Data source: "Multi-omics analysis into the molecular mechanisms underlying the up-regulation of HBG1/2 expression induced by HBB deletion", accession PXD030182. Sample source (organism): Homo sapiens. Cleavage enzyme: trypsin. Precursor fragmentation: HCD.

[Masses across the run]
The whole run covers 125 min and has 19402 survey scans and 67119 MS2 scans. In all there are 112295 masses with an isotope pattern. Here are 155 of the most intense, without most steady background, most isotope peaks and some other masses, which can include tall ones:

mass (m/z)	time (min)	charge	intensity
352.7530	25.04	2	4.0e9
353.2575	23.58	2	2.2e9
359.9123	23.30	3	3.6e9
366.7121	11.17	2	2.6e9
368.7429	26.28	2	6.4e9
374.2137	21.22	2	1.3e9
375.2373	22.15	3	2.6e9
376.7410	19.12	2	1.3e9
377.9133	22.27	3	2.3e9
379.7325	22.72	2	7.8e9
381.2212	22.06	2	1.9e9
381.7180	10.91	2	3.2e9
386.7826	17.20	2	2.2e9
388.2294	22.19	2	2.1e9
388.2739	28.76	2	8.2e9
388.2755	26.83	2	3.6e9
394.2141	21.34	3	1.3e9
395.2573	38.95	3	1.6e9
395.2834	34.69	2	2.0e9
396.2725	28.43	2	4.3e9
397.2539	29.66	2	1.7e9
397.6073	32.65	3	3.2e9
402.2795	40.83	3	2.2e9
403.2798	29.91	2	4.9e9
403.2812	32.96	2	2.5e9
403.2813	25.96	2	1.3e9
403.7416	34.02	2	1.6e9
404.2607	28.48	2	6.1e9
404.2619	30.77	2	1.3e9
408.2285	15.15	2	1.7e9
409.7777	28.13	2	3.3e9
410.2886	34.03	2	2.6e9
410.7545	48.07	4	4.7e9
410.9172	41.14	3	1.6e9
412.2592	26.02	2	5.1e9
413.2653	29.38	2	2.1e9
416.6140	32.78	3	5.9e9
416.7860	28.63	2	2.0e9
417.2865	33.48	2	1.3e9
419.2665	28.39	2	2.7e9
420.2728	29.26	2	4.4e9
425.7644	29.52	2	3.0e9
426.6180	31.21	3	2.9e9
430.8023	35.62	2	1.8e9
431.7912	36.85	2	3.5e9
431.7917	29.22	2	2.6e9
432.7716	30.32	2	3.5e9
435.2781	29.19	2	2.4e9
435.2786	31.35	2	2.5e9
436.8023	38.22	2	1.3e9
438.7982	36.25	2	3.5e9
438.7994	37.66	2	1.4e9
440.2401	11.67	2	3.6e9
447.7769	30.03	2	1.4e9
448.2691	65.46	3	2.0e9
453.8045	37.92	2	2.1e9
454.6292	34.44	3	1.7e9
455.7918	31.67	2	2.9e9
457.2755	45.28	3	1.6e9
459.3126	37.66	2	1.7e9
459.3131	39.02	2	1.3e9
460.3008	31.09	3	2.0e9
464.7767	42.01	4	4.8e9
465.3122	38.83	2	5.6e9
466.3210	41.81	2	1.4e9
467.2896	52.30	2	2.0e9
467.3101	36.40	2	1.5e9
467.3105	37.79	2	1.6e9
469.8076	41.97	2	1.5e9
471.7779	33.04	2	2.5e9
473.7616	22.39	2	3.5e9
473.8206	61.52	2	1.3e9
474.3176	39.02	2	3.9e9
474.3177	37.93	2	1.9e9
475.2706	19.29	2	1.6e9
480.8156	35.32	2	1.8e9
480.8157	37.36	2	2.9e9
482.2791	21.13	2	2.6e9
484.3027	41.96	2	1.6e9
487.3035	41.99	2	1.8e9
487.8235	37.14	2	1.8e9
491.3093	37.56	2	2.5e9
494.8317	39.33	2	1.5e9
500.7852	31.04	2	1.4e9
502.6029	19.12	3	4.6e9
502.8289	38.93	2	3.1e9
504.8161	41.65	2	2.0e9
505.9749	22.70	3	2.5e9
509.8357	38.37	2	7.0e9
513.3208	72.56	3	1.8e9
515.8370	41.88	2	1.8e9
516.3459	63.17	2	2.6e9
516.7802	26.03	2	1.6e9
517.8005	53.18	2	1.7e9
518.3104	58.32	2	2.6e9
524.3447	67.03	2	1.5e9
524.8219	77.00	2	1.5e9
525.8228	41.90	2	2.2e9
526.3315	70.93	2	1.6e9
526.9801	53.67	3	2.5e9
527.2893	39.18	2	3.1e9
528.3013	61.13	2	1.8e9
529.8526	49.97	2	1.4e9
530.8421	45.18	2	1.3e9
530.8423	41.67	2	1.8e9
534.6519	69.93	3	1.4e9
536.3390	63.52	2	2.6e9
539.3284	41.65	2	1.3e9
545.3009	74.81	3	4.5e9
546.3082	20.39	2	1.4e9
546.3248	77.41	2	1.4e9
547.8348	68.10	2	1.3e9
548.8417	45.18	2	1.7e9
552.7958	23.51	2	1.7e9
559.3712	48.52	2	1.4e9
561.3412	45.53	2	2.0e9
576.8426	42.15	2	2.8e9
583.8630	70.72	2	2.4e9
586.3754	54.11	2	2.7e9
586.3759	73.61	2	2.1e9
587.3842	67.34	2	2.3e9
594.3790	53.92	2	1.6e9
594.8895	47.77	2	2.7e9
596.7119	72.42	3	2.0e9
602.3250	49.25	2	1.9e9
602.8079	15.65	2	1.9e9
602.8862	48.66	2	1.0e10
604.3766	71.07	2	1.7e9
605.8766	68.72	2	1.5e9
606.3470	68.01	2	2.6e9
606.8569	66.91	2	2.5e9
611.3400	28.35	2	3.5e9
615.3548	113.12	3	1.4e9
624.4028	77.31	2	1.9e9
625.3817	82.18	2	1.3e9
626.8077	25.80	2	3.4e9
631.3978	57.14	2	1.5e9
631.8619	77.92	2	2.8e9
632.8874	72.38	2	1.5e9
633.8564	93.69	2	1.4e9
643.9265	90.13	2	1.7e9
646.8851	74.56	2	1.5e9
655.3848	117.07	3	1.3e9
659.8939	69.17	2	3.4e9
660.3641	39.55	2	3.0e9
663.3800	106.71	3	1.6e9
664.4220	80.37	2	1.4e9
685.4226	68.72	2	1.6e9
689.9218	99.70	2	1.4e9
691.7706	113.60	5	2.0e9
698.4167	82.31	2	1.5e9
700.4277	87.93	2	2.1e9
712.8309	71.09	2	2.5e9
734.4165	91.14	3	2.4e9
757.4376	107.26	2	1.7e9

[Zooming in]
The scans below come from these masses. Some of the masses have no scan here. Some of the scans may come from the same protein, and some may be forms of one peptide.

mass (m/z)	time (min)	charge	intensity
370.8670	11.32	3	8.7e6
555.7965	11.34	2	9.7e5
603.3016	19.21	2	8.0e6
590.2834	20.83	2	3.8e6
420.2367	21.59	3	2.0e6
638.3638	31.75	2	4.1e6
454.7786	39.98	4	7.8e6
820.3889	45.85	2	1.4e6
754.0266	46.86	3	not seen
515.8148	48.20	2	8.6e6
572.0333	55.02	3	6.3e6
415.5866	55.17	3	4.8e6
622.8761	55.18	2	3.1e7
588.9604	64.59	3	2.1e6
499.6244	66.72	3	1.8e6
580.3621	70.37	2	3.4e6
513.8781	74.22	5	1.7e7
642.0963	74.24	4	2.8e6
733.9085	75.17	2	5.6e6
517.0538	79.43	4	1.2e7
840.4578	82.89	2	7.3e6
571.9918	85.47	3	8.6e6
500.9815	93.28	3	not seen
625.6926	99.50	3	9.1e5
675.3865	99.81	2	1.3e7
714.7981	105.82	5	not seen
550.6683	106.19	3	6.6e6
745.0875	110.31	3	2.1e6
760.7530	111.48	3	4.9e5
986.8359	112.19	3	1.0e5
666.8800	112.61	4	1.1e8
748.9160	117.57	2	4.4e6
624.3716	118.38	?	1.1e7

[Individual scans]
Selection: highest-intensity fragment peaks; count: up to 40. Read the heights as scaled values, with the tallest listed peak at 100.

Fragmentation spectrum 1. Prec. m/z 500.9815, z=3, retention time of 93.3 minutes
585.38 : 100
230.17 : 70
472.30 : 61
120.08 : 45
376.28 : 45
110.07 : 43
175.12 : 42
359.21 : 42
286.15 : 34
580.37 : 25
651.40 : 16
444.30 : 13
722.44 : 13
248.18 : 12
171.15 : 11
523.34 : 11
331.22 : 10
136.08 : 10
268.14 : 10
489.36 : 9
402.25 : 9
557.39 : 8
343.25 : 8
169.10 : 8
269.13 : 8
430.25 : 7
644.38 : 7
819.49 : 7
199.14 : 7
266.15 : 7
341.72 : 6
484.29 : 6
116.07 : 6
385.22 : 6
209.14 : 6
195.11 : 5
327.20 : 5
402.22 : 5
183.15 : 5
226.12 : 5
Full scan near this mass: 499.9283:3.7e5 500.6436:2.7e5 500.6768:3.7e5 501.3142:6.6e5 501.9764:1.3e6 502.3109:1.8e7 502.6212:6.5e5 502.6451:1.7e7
Labelled peaks: 376.28 y1+; 523.34 y2+; 580.37 y3+; 651.40 y4+; 722.44 y5+; 819.49 y6+; 359.21 b1+; 472.30 b2+; 585.38 b3+; 331.22 a1+; 444.30 a2+; 557.39 a3+; 169.10 int PA; 195.11 int PP; 266.15 int PPA; 120.08 imm F; 230.17 intact tag
ID: [TMT6plex]-ELLPPAAGFK[TMT6plex] - 90%
From: Xyloside xylosyltransferase 1 (XXYLT1, Q8NBI6)

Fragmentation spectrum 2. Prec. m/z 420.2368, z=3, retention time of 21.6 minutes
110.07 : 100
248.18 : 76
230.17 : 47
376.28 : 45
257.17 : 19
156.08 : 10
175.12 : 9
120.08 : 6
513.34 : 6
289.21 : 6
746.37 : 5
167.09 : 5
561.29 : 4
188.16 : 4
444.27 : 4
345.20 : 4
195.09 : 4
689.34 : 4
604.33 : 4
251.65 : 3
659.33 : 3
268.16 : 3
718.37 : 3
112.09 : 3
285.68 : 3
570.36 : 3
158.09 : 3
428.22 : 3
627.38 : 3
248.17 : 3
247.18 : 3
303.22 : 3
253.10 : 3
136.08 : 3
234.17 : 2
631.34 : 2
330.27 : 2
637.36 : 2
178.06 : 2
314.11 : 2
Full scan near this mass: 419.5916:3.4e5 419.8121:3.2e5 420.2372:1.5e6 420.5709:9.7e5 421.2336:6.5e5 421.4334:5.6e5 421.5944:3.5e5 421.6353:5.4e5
Labelled peaks: 376.28 y1+; 513.34 y2+; 257.17 y2++; 570.36 y3+; 285.68 y3++; 627.38 y4+; 561.29 b3+; 689.34 b5+; 746.37 b6+; 718.37 a6+; 167.09 int GH-CO; 195.09 int GH; 110.07 imm H; 120.08 imm F; 230.17 intact tag
ID: [TMT6plex]-N[Ammonia-loss]FSAGGHK[TMT6plex] - 65% / something else - 35%
From: Non-selective voltage-gated ion channel VDAC3 (VDAC3, Q9Y277), if the peptide is right

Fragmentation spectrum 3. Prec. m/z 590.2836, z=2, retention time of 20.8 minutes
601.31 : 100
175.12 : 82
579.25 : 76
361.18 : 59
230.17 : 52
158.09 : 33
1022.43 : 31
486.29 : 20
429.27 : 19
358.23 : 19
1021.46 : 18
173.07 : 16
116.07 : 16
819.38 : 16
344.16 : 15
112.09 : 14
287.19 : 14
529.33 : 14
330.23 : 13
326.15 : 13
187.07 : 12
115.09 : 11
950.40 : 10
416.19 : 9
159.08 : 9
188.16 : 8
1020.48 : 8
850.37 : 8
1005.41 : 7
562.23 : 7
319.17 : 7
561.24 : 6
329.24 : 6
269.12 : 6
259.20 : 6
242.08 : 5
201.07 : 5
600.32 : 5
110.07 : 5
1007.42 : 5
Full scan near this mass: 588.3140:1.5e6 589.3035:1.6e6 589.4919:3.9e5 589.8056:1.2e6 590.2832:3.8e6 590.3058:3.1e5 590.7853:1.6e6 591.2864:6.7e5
Labelled peaks: 175.12 y1+; 361.18 y3+; 579.25 y4+; 287.19 b1+; 358.23 b2+; 429.27 b3+; 486.29 b4+; 601.31 b5+; 819.38 b6+; 158.09 y1-NH3+; 344.16 y3-NH3+; 561.24 y4-H2O+; 562.23 y4-NH3+; 259.20 a1+; 330.23 a2+; 159.08 int GE-CO; 187.07 int GE; 112.09 imm R-NH3; 230.17 intact tag
ID: [TMT6plex]-GAAGDW[Dioxidation]GER - 90%
From: Nucleolar and coiled-body phosphoprotein 1 (NOLC1, Q14978)

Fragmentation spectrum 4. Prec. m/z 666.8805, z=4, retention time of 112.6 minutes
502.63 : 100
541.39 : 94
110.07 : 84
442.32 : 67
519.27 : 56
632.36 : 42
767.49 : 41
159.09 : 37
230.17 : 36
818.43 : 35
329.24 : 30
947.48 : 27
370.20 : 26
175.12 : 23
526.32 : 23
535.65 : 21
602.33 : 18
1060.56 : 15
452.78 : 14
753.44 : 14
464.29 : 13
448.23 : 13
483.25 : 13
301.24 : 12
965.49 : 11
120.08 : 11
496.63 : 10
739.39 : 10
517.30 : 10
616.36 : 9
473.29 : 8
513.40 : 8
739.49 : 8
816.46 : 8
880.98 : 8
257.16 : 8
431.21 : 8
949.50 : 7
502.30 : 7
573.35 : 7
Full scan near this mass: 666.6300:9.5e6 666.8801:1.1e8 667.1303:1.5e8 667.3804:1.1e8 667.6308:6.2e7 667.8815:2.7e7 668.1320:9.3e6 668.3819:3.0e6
Labelled peaks: 175.12 y1+; 448.23 y3+; 519.27 y4+; 632.36 y5+; 818.43 y6+; 947.48 y7+; 1060.56 y8+; 816.46 y11++; 880.98 y12++; 329.24 b1+; 442.32 b2+; 541.39 b3+; 767.49 b5+; 452.78 b6++; 517.30 b7++; 464.29 b8+++; 753.44 b9++; 502.63 b9+++; 535.65 b10+++; 616.36 b12+++; 257.16 y2-NH3+; 431.21 y3-NH3+; 301.24 a1+; 513.40 a3+; 739.49 a5+; 473.29 int K[+229.1629]D; 602.33 int EK[+229.1629]D; 739.39 int HEK[+229.1629]D; 965.49 int PEHEK[+229.1629]D; 110.07 imm H; 159.09 imm W; 230.17 intact tag
ID: [+229.1629]-VLVPEHEK[+229.1629]DVLEWIAC[+71.0371]VR - 90%
From: Prolyl endopeptidase (PREP, P48147)

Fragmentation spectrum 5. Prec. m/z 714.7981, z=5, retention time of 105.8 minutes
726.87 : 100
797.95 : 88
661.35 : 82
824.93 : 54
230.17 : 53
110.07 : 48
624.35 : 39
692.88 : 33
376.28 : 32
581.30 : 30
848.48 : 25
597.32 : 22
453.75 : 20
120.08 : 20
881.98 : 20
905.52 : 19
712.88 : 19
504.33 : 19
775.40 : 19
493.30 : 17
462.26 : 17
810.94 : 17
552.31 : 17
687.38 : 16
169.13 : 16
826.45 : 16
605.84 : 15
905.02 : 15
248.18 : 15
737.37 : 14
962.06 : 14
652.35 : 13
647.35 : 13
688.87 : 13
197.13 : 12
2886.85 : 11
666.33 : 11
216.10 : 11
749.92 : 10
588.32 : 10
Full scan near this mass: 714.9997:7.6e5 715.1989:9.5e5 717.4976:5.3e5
Labelled peaks: -
ID: no confident match

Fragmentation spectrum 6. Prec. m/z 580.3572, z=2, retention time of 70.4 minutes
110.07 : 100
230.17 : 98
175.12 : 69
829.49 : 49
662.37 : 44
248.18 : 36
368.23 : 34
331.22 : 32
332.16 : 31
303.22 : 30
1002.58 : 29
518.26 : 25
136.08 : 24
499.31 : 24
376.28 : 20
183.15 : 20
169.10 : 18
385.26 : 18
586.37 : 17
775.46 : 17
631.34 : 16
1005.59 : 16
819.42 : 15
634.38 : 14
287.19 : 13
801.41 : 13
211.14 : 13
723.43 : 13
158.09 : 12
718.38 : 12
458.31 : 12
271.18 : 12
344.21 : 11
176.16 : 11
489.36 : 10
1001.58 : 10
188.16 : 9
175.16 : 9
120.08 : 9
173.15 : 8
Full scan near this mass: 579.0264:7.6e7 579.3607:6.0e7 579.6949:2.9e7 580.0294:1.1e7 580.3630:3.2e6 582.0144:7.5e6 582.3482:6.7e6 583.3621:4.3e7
Labelled peaks: 175.12 y1+; 385.26 y3+; 829.49 y7+; 331.22 b1+; 499.31 b3+; 662.37 b4+; 775.46 b5+; 158.09 y1-NH3+; 271.18 y2-NH3+; 368.23 y3-NH3+; 303.22 a1+; 634.38 a4+; 332.16 int PAY; 136.08 imm Y; 230.17 intact tag
ID: [TMT6plex]-TPAYIPIR - 99%
From: Procollagen galactosyltransferase 1 (COLGALT1, Q8NBJ5)

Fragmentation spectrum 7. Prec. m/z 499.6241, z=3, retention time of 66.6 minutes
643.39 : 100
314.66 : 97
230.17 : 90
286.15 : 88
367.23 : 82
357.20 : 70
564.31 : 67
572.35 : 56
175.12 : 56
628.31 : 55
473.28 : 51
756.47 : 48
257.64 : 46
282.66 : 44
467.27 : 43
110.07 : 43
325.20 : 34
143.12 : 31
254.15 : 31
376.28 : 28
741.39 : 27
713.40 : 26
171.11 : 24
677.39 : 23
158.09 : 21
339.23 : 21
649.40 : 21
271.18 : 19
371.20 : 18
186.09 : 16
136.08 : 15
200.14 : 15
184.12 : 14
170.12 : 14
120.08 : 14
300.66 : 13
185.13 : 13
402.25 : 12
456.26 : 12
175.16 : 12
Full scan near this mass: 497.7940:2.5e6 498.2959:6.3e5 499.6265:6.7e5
Labelled peaks: 175.12 y1+; 402.25 y3+; 473.28 y4+; 572.35 y5+; 643.39 y6+; 756.47 y7+; 367.23 b1+; 184.12 b1++; 257.64 b2++; 286.15 b3++; 628.31 b4+; 314.66 b4++; 741.39 b5+; 371.20 b5++; 158.09 y1-NH3+; 271.18 y2-NH3+; 456.26 y4-NH3+; 564.31 b4-CH4SO+; 677.39 b5-CH4SO+; 339.23 a1+; 713.40 a5+; 143.12 int GI-CO; 171.11 int GI; 185.13 int LA; 186.09 int AN; 110.07 imm H; 230.17 intact tag
ID: [TMT6plex]-HM[Oxidation]GGILAVANIR - 99%
From: Prolyl endopeptidase (PREP, P48147)

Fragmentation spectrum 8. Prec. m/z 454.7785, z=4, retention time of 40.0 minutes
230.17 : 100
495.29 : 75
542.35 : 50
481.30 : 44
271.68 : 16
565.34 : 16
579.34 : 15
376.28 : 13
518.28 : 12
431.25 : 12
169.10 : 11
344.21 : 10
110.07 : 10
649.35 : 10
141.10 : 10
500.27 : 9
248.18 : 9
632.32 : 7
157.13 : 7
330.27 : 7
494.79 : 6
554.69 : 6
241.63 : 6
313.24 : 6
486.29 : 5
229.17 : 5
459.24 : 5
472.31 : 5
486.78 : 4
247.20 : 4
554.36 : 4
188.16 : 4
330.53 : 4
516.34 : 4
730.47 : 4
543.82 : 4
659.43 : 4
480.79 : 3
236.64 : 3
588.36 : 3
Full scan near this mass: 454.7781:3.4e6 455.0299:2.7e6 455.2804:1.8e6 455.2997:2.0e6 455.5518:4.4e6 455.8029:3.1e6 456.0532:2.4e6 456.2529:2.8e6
Labelled peaks: 376.28 y1+; 659.43 y4+; 730.47 y5+; 344.21 b1+; 431.25 b2+; 518.28 b3+; 632.32 b4+; 495.29 b5++; 543.82 b6++; 579.34 b7++; 542.35 y3-H2O+; 271.68 y3-H2O++; 500.27 b3-H2O+; 486.29 b5-H2O++; 486.78 b5-NH3++; 141.10 int PA-CO; 169.10 int PA; 472.31 int NK[TMT6plex]; 230.17 intact tag
ID: [TMT6plex]-NSSNK[TMT6plex]PAVT[Dehydrated]TK[TMT6plex] - 45% / [TMT6plex]-NSSNK[TMT6plex]PAVTT[Dehydrated]K[TMT6plex] - 40%
The doubt is over which residue is modified.
From: Nucleolar and coiled-body phosphoprotein 1 (NOLC1, Q14978)

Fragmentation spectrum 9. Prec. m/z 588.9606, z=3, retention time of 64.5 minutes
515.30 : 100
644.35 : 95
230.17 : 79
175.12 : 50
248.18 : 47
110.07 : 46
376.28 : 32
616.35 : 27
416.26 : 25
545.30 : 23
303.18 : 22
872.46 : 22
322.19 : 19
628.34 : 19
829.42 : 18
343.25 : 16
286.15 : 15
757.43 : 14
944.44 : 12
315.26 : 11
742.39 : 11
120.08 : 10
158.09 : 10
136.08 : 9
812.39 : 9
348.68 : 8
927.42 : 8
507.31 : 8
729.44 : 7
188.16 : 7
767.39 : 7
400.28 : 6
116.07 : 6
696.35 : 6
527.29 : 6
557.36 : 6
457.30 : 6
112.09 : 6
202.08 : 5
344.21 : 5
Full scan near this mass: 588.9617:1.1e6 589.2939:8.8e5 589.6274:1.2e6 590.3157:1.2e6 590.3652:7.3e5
Labelled peaks: 175.12 y1+; 303.18 y2+; 416.26 y3+; 545.30 y4+; 343.25 b1+; 400.28 b2+; 515.30 b3+; 644.35 b4+; 757.43 b5+; 872.46 b6+; 158.09 y1-NH3+; 286.15 y2-NH3+; 527.29 y4-H2O+; 628.34 y5-CH4SO+; 742.39 y6-CH4SO+; 829.42 y7-CH4SO+; 944.44 y8-CH4SO+; 315.26 a1+; 616.35 a4+; 729.44 a5+; 202.08 int SN; 112.09 imm R-NH3; 230.17 intact tag
ID: [TMT6plex]-IGDELDSNM[Oxidation]ELQR - 99%
From: Apoptosis regulator BAX (BAX, Q07812)

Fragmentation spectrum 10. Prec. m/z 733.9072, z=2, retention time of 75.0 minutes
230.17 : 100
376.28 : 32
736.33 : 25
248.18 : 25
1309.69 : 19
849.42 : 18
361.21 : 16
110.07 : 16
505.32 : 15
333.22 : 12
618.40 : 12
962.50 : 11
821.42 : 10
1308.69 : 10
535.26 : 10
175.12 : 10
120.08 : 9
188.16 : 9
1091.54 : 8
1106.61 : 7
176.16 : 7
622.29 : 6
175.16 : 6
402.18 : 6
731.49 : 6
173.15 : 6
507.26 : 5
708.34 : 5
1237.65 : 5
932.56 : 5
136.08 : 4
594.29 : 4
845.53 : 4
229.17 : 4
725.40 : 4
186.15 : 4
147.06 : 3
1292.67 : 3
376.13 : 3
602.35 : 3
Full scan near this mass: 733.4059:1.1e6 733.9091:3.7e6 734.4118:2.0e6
Labelled peaks: 376.28 y1+; 505.32 y2+; 618.40 y3+; 731.49 y4+; 845.53 y5+; 932.56 y6+; 1106.61 y7+; 361.21 b1+; 535.26 b2+; 622.29 b3+; 736.33 b4+; 849.42 b5+; 962.50 b6+; 1091.54 b7+; 333.22 a1+; 507.26 a2+; 594.29 a3+; 708.34 a4+; 821.42 a5+; 725.40 precursor-NH3++; 376.13 int C[+71.0371]SN; 230.17 intact tag
ID: [+229.1629]-MC[+71.0371]SNLLEK[+229.1629] - 90%
From: Mediator of RNA polymerase II transcription subunit 8 (MED8, Q96G25)

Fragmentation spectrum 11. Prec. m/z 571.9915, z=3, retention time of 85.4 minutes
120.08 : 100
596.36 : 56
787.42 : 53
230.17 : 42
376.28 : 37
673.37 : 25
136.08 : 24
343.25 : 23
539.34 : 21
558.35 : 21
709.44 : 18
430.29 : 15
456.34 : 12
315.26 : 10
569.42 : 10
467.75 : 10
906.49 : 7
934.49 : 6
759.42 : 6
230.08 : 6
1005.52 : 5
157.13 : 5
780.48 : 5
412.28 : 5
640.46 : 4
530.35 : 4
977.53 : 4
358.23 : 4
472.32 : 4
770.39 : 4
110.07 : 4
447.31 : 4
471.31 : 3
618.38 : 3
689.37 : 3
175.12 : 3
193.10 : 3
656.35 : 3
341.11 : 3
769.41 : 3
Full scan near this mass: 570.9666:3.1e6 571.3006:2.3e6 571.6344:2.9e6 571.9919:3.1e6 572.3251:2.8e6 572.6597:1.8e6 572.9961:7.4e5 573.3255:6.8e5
Labelled peaks: 376.28 y1+; 539.34 y2+; 596.36 y3+; 709.44 y4+; 780.48 y5+; 343.25 b1+; 430.29 b2+; 558.35 b3+; 673.37 b4+; 787.42 b5+; 934.49 b6+; 1005.52 b7+; 412.28 b2-H2O+; 656.35 b4-NH3+; 769.41 b5-H2O+; 770.39 b5-NH3+; 315.26 a1+; 530.35 a3+; 759.42 a5+; 906.49 a6+; 977.53 a7+; 230.08 int N[Deamidated]N; 120.08 imm F; 136.08 imm Y; 230.17 intact tag
ID: [TMT6plex]-LSQN[Deamidated]NFALGYK[TMT6plex] - 98%
From: Non-selective voltage-gated ion channel VDAC3 (VDAC3, Q9Y277)

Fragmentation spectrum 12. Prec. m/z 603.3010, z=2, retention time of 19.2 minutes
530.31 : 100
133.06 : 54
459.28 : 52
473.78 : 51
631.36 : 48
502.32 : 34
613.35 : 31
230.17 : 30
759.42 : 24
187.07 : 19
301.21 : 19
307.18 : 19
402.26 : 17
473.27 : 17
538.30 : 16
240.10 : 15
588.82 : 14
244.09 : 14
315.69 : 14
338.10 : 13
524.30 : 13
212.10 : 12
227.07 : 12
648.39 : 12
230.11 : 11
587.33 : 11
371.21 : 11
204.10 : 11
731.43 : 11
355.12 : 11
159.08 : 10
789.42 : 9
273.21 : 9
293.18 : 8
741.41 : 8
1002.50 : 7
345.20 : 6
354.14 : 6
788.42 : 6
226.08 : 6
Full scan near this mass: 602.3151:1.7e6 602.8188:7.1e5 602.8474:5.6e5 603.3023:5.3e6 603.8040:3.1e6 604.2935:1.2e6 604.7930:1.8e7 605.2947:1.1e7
Labelled peaks: 133.06 y1+; 204.10 y2+; 301.21 b1+; 402.26 b2+; 459.28 b3+; 530.31 b4+; 631.36 b5+; 759.42 b6+; 1002.50 b8+; 187.07 y2-NH3+; 613.35 b5-H2O+; 741.41 b6-H2O+; 273.21 a1+; 502.32 a4+; 731.43 a6+; 159.08 int TG; 212.10 int TQ-H2O; 230.11 int TQ; 244.09 int QD; 230.17 intact tag
ID: [TMT6plex]-ATGATQQDAN - 99%
From: Nucleolar and coiled-body phosphoprotein 1 (NOLC1, Q14978)

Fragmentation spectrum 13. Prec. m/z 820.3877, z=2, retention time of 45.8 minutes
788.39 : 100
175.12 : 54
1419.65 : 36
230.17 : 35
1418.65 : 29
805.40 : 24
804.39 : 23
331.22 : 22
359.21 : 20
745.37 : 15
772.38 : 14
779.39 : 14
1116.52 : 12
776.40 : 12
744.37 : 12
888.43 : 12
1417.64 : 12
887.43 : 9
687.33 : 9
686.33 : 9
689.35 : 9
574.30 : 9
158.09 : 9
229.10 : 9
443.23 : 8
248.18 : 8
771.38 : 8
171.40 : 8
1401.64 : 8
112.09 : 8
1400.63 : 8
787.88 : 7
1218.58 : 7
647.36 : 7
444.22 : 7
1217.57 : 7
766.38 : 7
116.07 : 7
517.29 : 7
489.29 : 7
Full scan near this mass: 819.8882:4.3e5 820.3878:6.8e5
Labelled peaks: -
ID: no reliable match

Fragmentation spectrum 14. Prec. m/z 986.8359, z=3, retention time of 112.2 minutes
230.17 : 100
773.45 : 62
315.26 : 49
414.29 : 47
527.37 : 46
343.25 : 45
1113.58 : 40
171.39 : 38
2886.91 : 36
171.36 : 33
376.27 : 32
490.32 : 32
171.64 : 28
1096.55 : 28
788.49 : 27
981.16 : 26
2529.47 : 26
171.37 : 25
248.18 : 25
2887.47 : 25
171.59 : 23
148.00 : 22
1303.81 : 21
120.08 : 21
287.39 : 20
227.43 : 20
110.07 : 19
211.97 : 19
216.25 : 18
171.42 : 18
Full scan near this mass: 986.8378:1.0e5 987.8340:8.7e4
Labelled peaks: 376.27 y1+; 490.32 y2+; 773.45 y4+; 1113.58 y7+; 343.25 b1+; 414.29 b2+; 527.37 b3+; 788.49 b5+; 315.26 a1+; 981.16 precursor-NH3+++; 120.08 imm F; 230.17 intact tag
ID: [+229.1629]-LALFNPDVC[+71.0371]WDRN[+0.9840]NPEPWNK[+229.1629] - 70% / [+229.1629]-LALFNPDVC[+71.0371]WDRNN[+0.9840]PEPWNK[+229.1629] - 10% / something else - 20%
From: Cytochrome c oxidase subunit NDUFA4 (NDUFA4, O00483), if the peptide is right

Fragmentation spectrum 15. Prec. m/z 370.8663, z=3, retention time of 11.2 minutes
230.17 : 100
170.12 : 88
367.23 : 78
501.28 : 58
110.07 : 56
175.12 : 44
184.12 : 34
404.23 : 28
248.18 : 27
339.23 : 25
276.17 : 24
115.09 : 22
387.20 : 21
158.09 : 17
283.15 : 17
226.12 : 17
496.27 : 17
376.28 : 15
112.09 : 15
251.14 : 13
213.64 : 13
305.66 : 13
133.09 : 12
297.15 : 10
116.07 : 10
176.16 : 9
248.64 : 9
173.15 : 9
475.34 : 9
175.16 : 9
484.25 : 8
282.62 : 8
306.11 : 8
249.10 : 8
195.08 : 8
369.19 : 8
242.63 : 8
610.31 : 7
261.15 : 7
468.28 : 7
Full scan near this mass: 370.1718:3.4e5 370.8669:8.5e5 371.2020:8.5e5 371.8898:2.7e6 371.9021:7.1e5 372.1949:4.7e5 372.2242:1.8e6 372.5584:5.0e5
Labelled peaks: 175.12 y1+; 276.17 y2+; 404.23 y3+; 501.28 y4+; 251.14 y4++; 367.23 b1+; 184.12 b1++; 496.27 b2+; 248.64 b2++; 610.31 b3+; 305.66 b3++; 158.09 y1-NH3+; 387.20 y3-NH3+; 484.25 y4-NH3+; 242.63 y4-NH3++; 297.15 b3-NH3++; 339.23 a1+; 468.28 a2+; 226.12 int PQ; 110.07 imm H; 112.09 imm R-NH3; 230.17 intact tag
ID: [TMT6plex]-HENPQTR - 99%
From: Xyloside xylosyltransferase 1 (XXYLT1, Q8NBI6)

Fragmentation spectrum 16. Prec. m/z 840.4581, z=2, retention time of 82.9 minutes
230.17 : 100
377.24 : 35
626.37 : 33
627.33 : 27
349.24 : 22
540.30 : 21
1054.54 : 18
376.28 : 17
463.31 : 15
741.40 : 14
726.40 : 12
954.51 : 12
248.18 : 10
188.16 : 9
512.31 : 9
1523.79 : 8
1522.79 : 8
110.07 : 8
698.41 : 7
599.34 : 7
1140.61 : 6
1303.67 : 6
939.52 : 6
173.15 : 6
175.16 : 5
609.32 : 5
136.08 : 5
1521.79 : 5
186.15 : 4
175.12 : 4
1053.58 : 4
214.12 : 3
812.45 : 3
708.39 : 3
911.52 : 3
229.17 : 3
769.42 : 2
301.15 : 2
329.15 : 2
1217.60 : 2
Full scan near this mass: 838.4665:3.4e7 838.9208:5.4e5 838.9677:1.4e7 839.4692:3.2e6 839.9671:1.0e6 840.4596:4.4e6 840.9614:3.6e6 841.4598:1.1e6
Labelled peaks: 376.28 y1+; 463.31 y2+; 626.37 y3+; 741.40 y4+; 954.51 y6+; 1053.58 y7+; 1140.61 y8+; 1303.67 y9+; 377.24 b1+; 540.30 b2+; 627.33 b3+; 726.40 b4+; 939.52 b6+; 1054.54 b7+; 1217.60 b8+; 609.32 b3-H2O+; 708.39 b4-H2O+; 349.24 a1+; 512.31 a2+; 599.34 a3+; 698.41 a4+; 911.52 a6+; 214.12 int VN; 301.15 int SVN; 329.15 int NVD; 136.08 imm Y; 230.17 intact tag
ID: [TMT6plex]-FYSVNVDYSK[TMT6plex] - 99%
From: Cytochrome c oxidase subunit NDUFA4 (NDUFA4, O00483)

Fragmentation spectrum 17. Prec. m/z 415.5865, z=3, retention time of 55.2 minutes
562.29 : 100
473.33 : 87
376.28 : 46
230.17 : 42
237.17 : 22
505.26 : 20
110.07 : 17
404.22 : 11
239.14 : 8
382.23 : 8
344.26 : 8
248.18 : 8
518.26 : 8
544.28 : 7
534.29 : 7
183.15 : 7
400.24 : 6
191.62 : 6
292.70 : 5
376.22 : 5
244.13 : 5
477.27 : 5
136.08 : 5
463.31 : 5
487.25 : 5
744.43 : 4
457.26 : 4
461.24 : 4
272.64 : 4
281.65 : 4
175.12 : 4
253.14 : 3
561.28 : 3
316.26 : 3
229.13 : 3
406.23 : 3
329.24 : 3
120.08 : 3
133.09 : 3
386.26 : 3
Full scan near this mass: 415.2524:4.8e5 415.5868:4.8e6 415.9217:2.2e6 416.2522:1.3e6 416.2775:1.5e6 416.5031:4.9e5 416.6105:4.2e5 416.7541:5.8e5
Labelled peaks: 376.28 y1+; 473.33 y2+; 237.17 y2++; 404.22 b1+; 505.26 b2+; 562.29 b3+; 487.25 b2-H2O+; 544.28 b3-H2O+; 376.22 a1+; 477.27 a2+; 534.29 a3+; 230.17 intact tag
ID: [+229.1629]-C[+71.0371]TGPLPK[+229.1629] - 90%
From: Sorting nexin-9 (SNX9, Q9Y5X1)

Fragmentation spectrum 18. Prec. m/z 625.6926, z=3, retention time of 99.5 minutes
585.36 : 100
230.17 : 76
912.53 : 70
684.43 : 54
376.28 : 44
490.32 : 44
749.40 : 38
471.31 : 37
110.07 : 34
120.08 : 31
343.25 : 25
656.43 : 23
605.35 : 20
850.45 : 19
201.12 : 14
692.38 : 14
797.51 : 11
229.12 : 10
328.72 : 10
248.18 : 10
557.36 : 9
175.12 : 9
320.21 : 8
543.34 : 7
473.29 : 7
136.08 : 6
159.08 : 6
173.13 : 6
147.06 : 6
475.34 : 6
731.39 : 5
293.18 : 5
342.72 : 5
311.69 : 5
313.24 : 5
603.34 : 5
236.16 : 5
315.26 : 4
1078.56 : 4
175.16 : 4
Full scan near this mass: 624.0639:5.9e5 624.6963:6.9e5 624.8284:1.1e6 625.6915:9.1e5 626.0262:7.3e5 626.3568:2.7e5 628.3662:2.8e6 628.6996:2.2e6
Labelled peaks: 376.28 y1+; 490.32 y2+; 605.35 y3+; 692.38 y4+; 749.40 y5+; 850.45 y6+; 1078.56 y8+; 343.25 b1+; 471.31 b2+; 585.36 b3+; 684.43 b4+; 797.51 b5+; 912.53 b6+; 473.29 y2-NH3+; 731.39 y5-H2O+; 315.26 a1+; 557.36 a3+; 656.43 a4+; 159.08 int TG; 201.12 int LD-CO; 229.12 int LD; 230.17 intact tag
ID: [TMT6plex]-LQNVLDLTGSDNK[TMT6plex] - 99%
From: Centriolin (CNTRL, Q7Z7A1)

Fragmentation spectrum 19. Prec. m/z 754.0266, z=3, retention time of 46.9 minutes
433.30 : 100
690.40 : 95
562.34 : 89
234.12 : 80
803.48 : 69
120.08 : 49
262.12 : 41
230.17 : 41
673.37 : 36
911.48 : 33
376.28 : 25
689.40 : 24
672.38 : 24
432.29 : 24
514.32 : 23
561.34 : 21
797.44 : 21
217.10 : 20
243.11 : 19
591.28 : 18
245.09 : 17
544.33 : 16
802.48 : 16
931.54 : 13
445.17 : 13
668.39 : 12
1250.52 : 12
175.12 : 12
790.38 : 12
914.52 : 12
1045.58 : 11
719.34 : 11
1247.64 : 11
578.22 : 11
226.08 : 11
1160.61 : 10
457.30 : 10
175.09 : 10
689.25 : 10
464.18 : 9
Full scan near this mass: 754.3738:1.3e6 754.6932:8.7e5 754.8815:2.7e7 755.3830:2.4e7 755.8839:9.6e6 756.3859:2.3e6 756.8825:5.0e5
Labelled peaks: 175.12 y1+; 591.28 y5+; 719.34 y6+; 790.38 y7+; 1250.52 y11+; 457.30 b2+; 514.32 b3+; 668.39 b5+; 797.44 b6+; 911.48 b7+; 230.17 intact tag
ID: [TMT6plex]-LNGPGENVSEDEAQSSNQR - 90%
From: La-related protein 1B (LARP1B, Q659C4)

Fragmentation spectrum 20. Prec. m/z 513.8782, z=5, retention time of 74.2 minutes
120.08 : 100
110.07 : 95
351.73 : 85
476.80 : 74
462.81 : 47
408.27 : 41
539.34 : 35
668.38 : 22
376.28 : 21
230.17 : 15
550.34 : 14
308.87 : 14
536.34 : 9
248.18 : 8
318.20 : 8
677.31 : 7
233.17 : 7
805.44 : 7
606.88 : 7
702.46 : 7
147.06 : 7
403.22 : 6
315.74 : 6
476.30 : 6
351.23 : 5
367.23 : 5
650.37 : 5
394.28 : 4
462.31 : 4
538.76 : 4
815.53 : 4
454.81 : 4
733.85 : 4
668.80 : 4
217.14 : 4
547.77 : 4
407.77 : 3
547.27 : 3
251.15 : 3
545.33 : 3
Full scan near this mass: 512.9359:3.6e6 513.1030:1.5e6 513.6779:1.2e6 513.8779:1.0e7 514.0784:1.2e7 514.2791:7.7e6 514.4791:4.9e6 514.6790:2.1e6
Labelled peaks: 376.28 y1+; 539.34 y2+; 668.38 y3+; 805.44 y4+; 403.22 y4++; 547.27 y6++; 677.31 y8++; 733.85 y9++; 702.46 b2+; 351.73 b2++; 815.53 b3+; 408.27 b3++; 476.80 b4++; 318.20 b4+++; 550.34 b5++; 367.23 b5+++; 606.88 b6++; 650.37 y3-H2O+; 538.76 y6-NH3++; 668.80 y8-NH3++; 251.15 int LH; 110.07 imm H; 120.08 imm F; 230.17 intact tag; 547.77 y6++ iso1
ID: [+229.1629]-K[+229.1629]DLHFLMEC[+71.0371]NHEYK[+229.1629] - 90%
From: Sorting nexin-9 (SNX9, Q9Y5X1)

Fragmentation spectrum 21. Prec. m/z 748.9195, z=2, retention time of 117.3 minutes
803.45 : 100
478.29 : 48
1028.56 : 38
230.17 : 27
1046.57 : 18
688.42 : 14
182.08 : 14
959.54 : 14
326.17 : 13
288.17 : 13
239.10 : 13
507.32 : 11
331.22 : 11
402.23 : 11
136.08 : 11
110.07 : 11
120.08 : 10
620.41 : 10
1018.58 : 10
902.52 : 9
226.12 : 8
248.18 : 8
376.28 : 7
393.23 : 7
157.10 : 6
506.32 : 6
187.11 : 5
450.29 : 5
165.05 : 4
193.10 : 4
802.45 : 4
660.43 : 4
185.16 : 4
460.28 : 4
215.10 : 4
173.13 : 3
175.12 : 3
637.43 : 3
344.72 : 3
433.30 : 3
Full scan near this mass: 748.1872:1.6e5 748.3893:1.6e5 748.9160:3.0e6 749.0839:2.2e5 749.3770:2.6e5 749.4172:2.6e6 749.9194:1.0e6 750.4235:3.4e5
Labelled peaks: 182.08 y1+; 239.10 y2+; 331.22 b1+; 478.29 b2+; 688.42 b4+; 803.45 b5+; 902.52 b6+; 959.54 b7+; 1046.57 b8+; 460.28 b2-H2O+; 1028.56 b8-H2O+; 450.29 a2+; 660.43 a4+; 1018.58 a8+; 157.10 int VG; 187.11 int DV-CO; 215.10 int DV; 326.17 int PLD; 120.08 imm F; 136.08 imm Y; 230.17 intact tag
ID: [TMT6plex]-TFPLDVGSIVGY - 90%
From: Prolyl endopeptidase (PREP, P48147)

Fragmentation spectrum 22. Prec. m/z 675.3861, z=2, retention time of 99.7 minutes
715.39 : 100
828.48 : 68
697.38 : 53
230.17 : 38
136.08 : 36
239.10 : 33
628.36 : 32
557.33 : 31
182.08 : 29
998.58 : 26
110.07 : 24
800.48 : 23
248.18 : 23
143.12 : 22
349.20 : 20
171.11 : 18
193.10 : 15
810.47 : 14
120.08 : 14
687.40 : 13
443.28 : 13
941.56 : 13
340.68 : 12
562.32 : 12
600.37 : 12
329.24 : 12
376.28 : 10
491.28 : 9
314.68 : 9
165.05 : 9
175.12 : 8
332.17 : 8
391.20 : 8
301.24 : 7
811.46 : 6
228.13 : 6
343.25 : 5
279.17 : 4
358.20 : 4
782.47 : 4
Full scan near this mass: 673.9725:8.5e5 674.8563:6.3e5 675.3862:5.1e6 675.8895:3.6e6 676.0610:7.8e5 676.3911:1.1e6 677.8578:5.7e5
Labelled peaks: 182.08 y1+; 239.10 y2+; 329.24 b1+; 443.28 b2+; 557.33 b3+; 628.36 b4+; 715.39 b5+; 828.48 b6+; 941.56 b7+; 998.58 b8+; 391.20 y4-H2O+; 697.38 b5-H2O+; 810.47 b6-H2O+; 301.24 a1+; 600.37 a4+; 687.40 a5+; 800.48 a6+; 143.12 int IG-CO; 171.11 int IG; 228.13 int GLG; 136.08 imm Y; 230.17 intact tag
ID: [TMT6plex]-VNNASLIGLGY - 99%
From: Non-selective voltage-gated ion channel VDAC3 (VDAC3, Q9Y277)

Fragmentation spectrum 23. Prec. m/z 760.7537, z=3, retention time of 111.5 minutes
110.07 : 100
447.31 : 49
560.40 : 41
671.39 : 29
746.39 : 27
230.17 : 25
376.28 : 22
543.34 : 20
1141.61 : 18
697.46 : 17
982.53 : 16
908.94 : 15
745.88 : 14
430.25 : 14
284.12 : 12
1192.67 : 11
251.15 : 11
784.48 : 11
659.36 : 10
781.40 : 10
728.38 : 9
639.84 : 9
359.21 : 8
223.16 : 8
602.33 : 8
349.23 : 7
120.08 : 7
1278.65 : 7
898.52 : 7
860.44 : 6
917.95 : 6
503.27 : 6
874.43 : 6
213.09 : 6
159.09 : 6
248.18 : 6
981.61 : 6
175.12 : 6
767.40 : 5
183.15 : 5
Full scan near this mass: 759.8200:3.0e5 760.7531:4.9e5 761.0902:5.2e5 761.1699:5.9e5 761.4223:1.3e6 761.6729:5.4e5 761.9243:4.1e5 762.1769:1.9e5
Labelled peaks: 175.12 y1+; 982.53 y8+; 1192.67 y10+; 503.27 b3+; 602.33 b4+; 659.36 b5+; 746.39 b6+; 728.38 b6-H2O+; 120.08 imm F; 230.17 intact tag
ID: [TMT6plex]-GESVGSITQPLPSSYLIFR - 90%
From: Oxysterol-binding protein-related protein 5 (OSBPL5, Q9H0X9)
Probable second peptide in the scan: [TMT6plex]-EALQINQDHPDAWSLIGNLHLAK[TMT6plex], 4+, precursor 761.17. Ions: 376.28 y1+; 430.25 b2+; 447.31 y2+; 543.34 b3+; 560.40 y3+; 671.39 b4+; 697.46 y4+; 784.48 b5+; 898.52 b6+; 981.61 y7+; 1141.61 b8+

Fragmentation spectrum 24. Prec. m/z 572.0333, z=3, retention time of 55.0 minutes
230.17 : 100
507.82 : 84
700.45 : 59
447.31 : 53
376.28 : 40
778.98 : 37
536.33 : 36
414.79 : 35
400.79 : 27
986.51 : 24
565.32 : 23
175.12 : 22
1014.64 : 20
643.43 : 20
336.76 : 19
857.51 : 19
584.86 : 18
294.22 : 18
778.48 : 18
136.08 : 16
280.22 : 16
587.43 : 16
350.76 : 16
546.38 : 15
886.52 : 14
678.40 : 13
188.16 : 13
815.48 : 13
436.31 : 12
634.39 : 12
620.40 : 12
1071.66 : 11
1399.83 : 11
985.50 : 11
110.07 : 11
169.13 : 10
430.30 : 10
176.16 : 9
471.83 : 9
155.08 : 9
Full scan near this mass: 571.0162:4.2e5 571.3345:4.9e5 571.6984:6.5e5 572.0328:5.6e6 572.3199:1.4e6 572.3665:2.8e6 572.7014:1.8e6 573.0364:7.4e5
Labelled peaks: 376.28 y1+; 447.31 y2+; 546.38 y3+; 643.43 y4+; 700.45 y5+; 815.48 y6+; 886.52 y7+; 587.43 b1+; 294.22 b1++; 350.76 b2++; 414.79 b3++; 1014.64 b5+; 507.82 b5++; 1071.66 b6+; 536.33 b6++; 584.86 b7++; 634.39 b8++; 155.08 int GP; 230.17 intact tag
ID: [TMT6plex]-K[TMT6plex]LQAN[Deamidated]GPVAK[TMT6plex] - 99%
From: Nucleolar and coiled-body phosphoprotein 1 (NOLC1, Q14978)

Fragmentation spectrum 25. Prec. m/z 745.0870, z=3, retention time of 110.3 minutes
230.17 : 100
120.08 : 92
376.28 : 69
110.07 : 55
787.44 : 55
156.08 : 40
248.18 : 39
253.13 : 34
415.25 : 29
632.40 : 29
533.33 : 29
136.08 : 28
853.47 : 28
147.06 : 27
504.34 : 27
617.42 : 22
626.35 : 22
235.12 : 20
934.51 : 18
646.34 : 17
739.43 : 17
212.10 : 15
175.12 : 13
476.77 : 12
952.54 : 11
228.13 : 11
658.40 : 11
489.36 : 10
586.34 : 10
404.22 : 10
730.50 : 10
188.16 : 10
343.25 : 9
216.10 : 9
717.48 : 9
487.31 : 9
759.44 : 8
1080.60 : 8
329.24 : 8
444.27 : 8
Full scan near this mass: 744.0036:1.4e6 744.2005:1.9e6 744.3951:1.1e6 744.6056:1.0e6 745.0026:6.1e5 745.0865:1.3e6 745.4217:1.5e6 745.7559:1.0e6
Labelled peaks: 376.28 y1+; 504.34 y2+; 617.42 y3+; 730.50 y4+; 415.25 b2+; 626.35 b4+; 739.43 b5+; 853.47 b6+; 952.54 b7+; 1080.60 b8+; 487.31 y2-NH3+; 136.08 imm Y; 230.17 intact tag
ID: [TMT6plex]-GQPNLNVQMEYLLQK[TMT6plex] - 99%
From: Thyroid transcription factor 1-associated protein 26 (CCDC59, Q9P031)

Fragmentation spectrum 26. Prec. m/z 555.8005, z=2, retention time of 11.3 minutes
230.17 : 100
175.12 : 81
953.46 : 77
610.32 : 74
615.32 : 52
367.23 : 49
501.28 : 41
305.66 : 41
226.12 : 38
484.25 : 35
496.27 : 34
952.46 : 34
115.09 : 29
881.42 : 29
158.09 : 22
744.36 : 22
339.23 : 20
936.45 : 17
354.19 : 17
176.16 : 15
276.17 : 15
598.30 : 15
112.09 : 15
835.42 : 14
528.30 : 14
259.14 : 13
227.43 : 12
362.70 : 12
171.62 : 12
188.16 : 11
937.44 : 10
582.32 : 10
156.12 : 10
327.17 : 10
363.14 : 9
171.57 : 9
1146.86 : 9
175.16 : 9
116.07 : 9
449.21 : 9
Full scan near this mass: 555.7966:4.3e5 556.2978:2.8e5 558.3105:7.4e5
Same neutral mass as scan 15, at another charge and at about the same time. Recurring here: that scan's b1+, b2+, b3+, y1+, y2+ and y4+.
Labelled peaks: 175.12 y1+; 276.17 y2+; 501.28 y4+; 615.32 y5+; 744.36 y6+; 367.23 b1+; 496.27 b2+; 610.32 b3+; 354.19 b4++; 835.42 b5+; 158.09 y1-NH3+; 259.14 y2-NH3+; 484.25 y4-NH3+; 598.30 y5-NH3+; 339.23 a1+; 582.32 a3+; 226.12 int PQ; 327.17 int PQT; 112.09 imm R-NH3; 230.17 intact tag
ID: [TMT6plex]-HENPQTR - 90%
From: Xyloside xylosyltransferase 1 (XXYLT1, Q8NBI6)

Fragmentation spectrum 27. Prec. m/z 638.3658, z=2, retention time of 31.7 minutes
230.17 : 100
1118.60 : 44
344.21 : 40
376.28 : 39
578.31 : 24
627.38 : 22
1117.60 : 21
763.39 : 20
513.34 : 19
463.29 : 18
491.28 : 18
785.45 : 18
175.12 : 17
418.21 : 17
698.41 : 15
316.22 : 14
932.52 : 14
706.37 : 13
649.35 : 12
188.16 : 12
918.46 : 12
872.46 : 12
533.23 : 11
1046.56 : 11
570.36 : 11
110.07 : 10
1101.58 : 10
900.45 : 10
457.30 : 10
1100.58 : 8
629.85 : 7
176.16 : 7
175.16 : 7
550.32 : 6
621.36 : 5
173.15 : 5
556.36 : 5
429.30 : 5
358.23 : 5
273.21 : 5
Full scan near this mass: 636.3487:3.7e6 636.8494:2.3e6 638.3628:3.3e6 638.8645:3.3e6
Labelled peaks: 376.28 y1+; 513.34 y2+; 570.36 y3+; 627.38 y4+; 698.41 y5+; 785.45 y6+; 932.52 y7+; 344.21 b1+; 491.28 b2+; 578.31 b3+; 649.35 b4+; 706.37 b5+; 763.39 b6+; 900.45 b7+; 316.22 a1+; 463.29 a2+; 550.32 a3+; 621.36 a4+; 872.46 a7+; 629.85 precursor-NH3++; 110.07 imm H; 230.17 intact tag
ID: [TMT6plex]-NFSAGGHK[TMT6plex] - 99%
From: Non-selective voltage-gated ion channel VDAC3 (VDAC3, Q9Y277)

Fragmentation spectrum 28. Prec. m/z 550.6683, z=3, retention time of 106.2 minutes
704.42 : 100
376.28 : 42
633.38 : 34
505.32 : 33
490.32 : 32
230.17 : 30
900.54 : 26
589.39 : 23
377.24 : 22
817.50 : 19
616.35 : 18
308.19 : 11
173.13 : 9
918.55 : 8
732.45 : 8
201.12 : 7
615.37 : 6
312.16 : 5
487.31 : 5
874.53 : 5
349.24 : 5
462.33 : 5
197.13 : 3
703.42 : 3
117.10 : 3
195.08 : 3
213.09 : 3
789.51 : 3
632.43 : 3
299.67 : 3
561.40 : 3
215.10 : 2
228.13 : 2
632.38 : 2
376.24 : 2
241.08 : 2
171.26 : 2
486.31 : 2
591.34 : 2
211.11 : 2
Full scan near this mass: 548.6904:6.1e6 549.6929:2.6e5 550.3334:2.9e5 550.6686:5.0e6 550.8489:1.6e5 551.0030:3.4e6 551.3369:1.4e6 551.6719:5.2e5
Labelled peaks: 376.28 y1+; 505.32 y2+; 633.38 y3+; 732.45 y4+; 377.24 b1+; 490.32 b2+; 589.39 b3+; 704.42 b4+; 817.50 b5+; 918.55 b6+; 487.31 y2-H2O+; 615.37 y3-H2O+; 616.35 y3-NH3+; 308.19 y3-H2O++; 900.54 b6-H2O+; 349.24 a1+; 462.33 a2+; 561.40 a3+; 789.51 a5+; 173.13 int TV-CO; 201.12 int TV; 215.10 int VD; 228.13 int VQ; 230.17 intact tag
ID: [TMT6plex]-FIVDLTVQEK[TMT6plex] - 99%
From: Eukaryotic translation elongation factor 1 epsilon-1 (EEF1E1, O43324)

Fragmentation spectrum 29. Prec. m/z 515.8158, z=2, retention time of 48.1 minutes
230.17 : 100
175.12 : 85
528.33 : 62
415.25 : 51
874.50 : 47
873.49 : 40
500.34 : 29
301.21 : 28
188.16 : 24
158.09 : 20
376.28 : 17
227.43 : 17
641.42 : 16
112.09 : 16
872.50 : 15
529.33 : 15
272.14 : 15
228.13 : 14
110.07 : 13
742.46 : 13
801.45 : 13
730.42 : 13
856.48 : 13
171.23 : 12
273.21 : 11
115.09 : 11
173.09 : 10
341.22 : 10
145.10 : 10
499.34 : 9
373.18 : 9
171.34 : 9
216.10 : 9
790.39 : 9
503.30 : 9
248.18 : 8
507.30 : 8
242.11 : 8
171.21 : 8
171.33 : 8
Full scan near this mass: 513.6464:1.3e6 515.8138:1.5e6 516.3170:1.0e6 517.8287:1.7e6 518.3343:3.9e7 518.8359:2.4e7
Labelled peaks: 175.12 y1+; 503.30 y4+; 730.42 y6+; 301.21 b1+; 415.25 b2+; 528.33 b3+; 641.42 b4+; 742.46 b5+; 158.09 y1-NH3+; 272.14 y2-NH3+; 373.18 y3-NH3+; 273.21 a1+; 500.34 a3+; 507.30 precursor-NH3++; 216.10 int TN; 228.13 int NI; 341.22 int NIL; 112.09 imm R-NH3; 230.17 intact tag
ID: [TMT6plex]-ANILTNR - 98%
From: Mid1-interacting protein 1 (MID1IP1, Q9NPA3)

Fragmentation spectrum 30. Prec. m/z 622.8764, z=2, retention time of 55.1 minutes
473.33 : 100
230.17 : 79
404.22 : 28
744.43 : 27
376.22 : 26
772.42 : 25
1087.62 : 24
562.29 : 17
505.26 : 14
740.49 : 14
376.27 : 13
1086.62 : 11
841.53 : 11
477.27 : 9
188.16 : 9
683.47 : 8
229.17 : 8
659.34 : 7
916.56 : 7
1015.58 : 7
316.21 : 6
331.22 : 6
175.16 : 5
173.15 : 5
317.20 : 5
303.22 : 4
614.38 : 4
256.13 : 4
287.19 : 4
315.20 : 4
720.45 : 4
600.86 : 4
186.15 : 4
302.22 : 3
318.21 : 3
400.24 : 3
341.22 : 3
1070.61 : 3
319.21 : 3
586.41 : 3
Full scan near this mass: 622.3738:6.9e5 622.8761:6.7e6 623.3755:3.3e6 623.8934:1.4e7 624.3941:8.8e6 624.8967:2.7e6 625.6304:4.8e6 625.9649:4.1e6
The same neutral mass as scan 17, at another charge and at about the same time. The peaks in common include that scan's b1+, b2+, b3+, y1+ and y2+.
Labelled peaks: 376.27 y1+; 473.33 y2+; 586.41 y3+; 683.47 y4+; 740.49 y5+; 841.53 y6+; 404.22 b1+; 505.26 b2+; 562.29 b3+; 659.34 b4+; 772.42 b5+; 376.22 a1+; 477.27 a2+; 744.43 a5+; 256.13 int TGP; 230.17 intact tag
ID: [+229.1629]-C[+71.0371]TGPLPK[+229.1629] - 90%
From: Sorting nexin-9 (SNX9, Q9Y5X1)

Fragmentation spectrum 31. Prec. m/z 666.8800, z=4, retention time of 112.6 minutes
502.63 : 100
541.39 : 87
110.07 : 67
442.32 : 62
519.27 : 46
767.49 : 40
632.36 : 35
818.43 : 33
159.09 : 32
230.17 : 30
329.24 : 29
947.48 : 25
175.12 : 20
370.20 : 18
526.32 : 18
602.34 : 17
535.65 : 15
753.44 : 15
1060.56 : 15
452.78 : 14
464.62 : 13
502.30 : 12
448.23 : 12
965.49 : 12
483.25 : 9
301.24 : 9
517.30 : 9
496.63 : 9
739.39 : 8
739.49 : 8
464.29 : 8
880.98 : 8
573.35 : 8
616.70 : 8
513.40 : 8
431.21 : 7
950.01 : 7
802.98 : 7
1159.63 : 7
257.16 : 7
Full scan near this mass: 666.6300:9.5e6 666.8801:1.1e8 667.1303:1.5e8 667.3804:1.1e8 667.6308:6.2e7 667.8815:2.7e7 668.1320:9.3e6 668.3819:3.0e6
The same precursor as scan 4 and at about the same time. Shared peaks include that scan's y1+, y3+, y4+, y5+, y6+, y7+, y8+ and y12++.
Labelled peaks: 175.12 y1+; 448.23 y3+; 519.27 y4+; 632.36 y5+; 818.43 y6+; 947.48 y7+; 1060.56 y8+; 1159.63 y9+; 880.98 y12++; 329.24 b1+; 442.32 b2+; 541.39 b3+; 767.49 b5+; 452.78 b6++; 517.30 b7++; 464.29 b8+++; 753.44 b9++; 502.63 b9+++; 802.98 b10++; 535.65 b10+++; 573.35 b11+++; 257.16 y2-NH3+; 431.21 y3-NH3+; 301.24 a1+; 513.40 a3+; 739.49 a5+; 602.34 int EK[+229.1629]D; 739.39 int HEK[+229.1629]D; 965.49 int PEHEK[+229.1629]D; 110.07 imm H; 159.09 imm W; 230.17 intact tag; 464.62 b8+++ iso1
ID: [+229.1629]-VLVPEHEK[+229.1629]DVLEWIAC[+71.0371]VR - 90%
From: Prolyl endopeptidase (PREP, P48147)

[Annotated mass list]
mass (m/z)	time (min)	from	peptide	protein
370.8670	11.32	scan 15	[TMT6plex]-HENPQTR	XXYLT1
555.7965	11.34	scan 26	[TMT6plex]-HENPQTR	XXYLT1
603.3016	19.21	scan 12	[TMT6plex]-ATGATQQDAN	NOLC1
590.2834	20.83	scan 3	[TMT6plex]-GAAGDW[Dioxidation]GER	NOLC1
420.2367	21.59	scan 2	[TMT6plex]-N[Ammonia-loss]FSAGGHK[TMT6plex] (uncertain)	VDAC3, if the peptide is right
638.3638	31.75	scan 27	[TMT6plex]-NFSAGGHK[TMT6plex]	VDAC3
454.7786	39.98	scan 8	[TMT6plex]-NSSNK[TMT6plex]PAVT[Dehydrated]TK[TMT6plex] (site uncertain)	NOLC1
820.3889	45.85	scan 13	unlabelled	-
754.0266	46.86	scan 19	[TMT6plex]-LNGPGENVSEDEAQSSNQR	LARP1B
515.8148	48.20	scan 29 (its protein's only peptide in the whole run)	[TMT6plex]-ANILTNR	MID1IP1 (rests on one peptide)
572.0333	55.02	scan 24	[TMT6plex]-K[TMT6plex]LQAN[Deamidated]GPVAK[TMT6plex]	NOLC1
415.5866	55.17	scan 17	[+229.1629]-C[+71.0371]TGPLPK[+229.1629]	SNX9
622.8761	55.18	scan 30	[+229.1629]-C[+71.0371]TGPLPK[+229.1629]	SNX9
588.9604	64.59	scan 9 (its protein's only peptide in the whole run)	[TMT6plex]-IGDELDSNM[Oxidation]ELQR	BAX (rests on one peptide)
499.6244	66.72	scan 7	[TMT6plex]-HM[Oxidation]GGILAVANIR	PREP
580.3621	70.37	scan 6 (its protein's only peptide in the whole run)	[TMT6plex]-TPAYIPIR	COLGALT1 (rests on one peptide)
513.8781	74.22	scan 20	[+229.1629]-K[+229.1629]DLHFLMEC[+71.0371]NHEYK[+229.1629]	SNX9
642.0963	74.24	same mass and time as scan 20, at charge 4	[+229.1629]-K[+229.1629]DLHFLMEC[+71.0371]NHEYK[+229.1629]	SNX9
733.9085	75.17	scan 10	[+229.1629]-MC[+71.0371]SNLLEK[+229.1629]	MED8
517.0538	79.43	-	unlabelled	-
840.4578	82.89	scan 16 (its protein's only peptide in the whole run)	[TMT6plex]-FYSVNVDYSK[TMT6plex]	NDUFA4 (rests on one peptide)
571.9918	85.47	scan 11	[TMT6plex]-LSQN[Deamidated]NFALGYK[TMT6plex]	VDAC3
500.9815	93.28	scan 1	[TMT6plex]-ELLPPAAGFK[TMT6plex]	XXYLT1
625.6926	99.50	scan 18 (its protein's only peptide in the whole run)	[TMT6plex]-LQNVLDLTGSDNK[TMT6plex]	CNTRL (rests on one peptide)
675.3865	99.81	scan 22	[TMT6plex]-VNNASLIGLGY	VDAC3
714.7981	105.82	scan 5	unlabelled	-
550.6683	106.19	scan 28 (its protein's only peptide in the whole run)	[TMT6plex]-FIVDLTVQEK[TMT6plex]	EEF1E1 (rests on one peptide)
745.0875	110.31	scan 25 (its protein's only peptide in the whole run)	[TMT6plex]-GQPNLNVQMEYLLQK[TMT6plex]	CCDC59 (rests on one peptide)
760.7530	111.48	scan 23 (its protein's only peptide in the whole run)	[TMT6plex]-GESVGSITQPLPSSYLIFR	OSBPL5 (rests on one peptide)
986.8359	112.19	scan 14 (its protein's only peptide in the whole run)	[+229.1629]-LALFNPDVC[+71.0371]WDRN[+0.9840]NPEPWNK[+229.1629] (uncertain)	NDUFA4, if the peptide is right (rests on one peptide)
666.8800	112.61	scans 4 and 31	[+229.1629]-VLVPEHEK[+229.1629]DVLEWIAC[+71.0371]VR	PREP
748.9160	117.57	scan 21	[TMT6plex]-TFPLDVGSIVGY	PREP
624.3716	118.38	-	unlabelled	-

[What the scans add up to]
- Scans 1, 15 and 26: 2 peptides of Xyloside xylosyltransferase 1 (XXYLT1, Q8NBI6). These scans cover residues 157-166 and 270-276 of its 393 residues.
- Scans 3, 8, 12 and 24: 4 peptides of Nucleolar and coiled-body phosphoprotein 1 (NOLC1, Q14978). These scans cover residues 37-46, 67-76, 386-396 and 649-657 of its 699 residues.
- Scans 4, 7, 21 and 31: 3 peptides of Prolyl endopeptidase (PREP, P48147). These scans cover residues 328-345, 374-385 and 494-505 of its 710 residues.
- Scans 11, 22 and 27: 3 peptides of Non-selective voltage-gated ion channel VDAC3 (VDAC3, Q9Y277). These scans cover residues 164-174, 237-247 and 267-274 of its 283 residues. Scan 2 may belong here too.
- Scans 17, 20 and 30: 2 peptides of Sorting nexin-9 (SNX9, Q9Y5X1). These scans cover residues 427-433 and 484-497 of its 595 residues.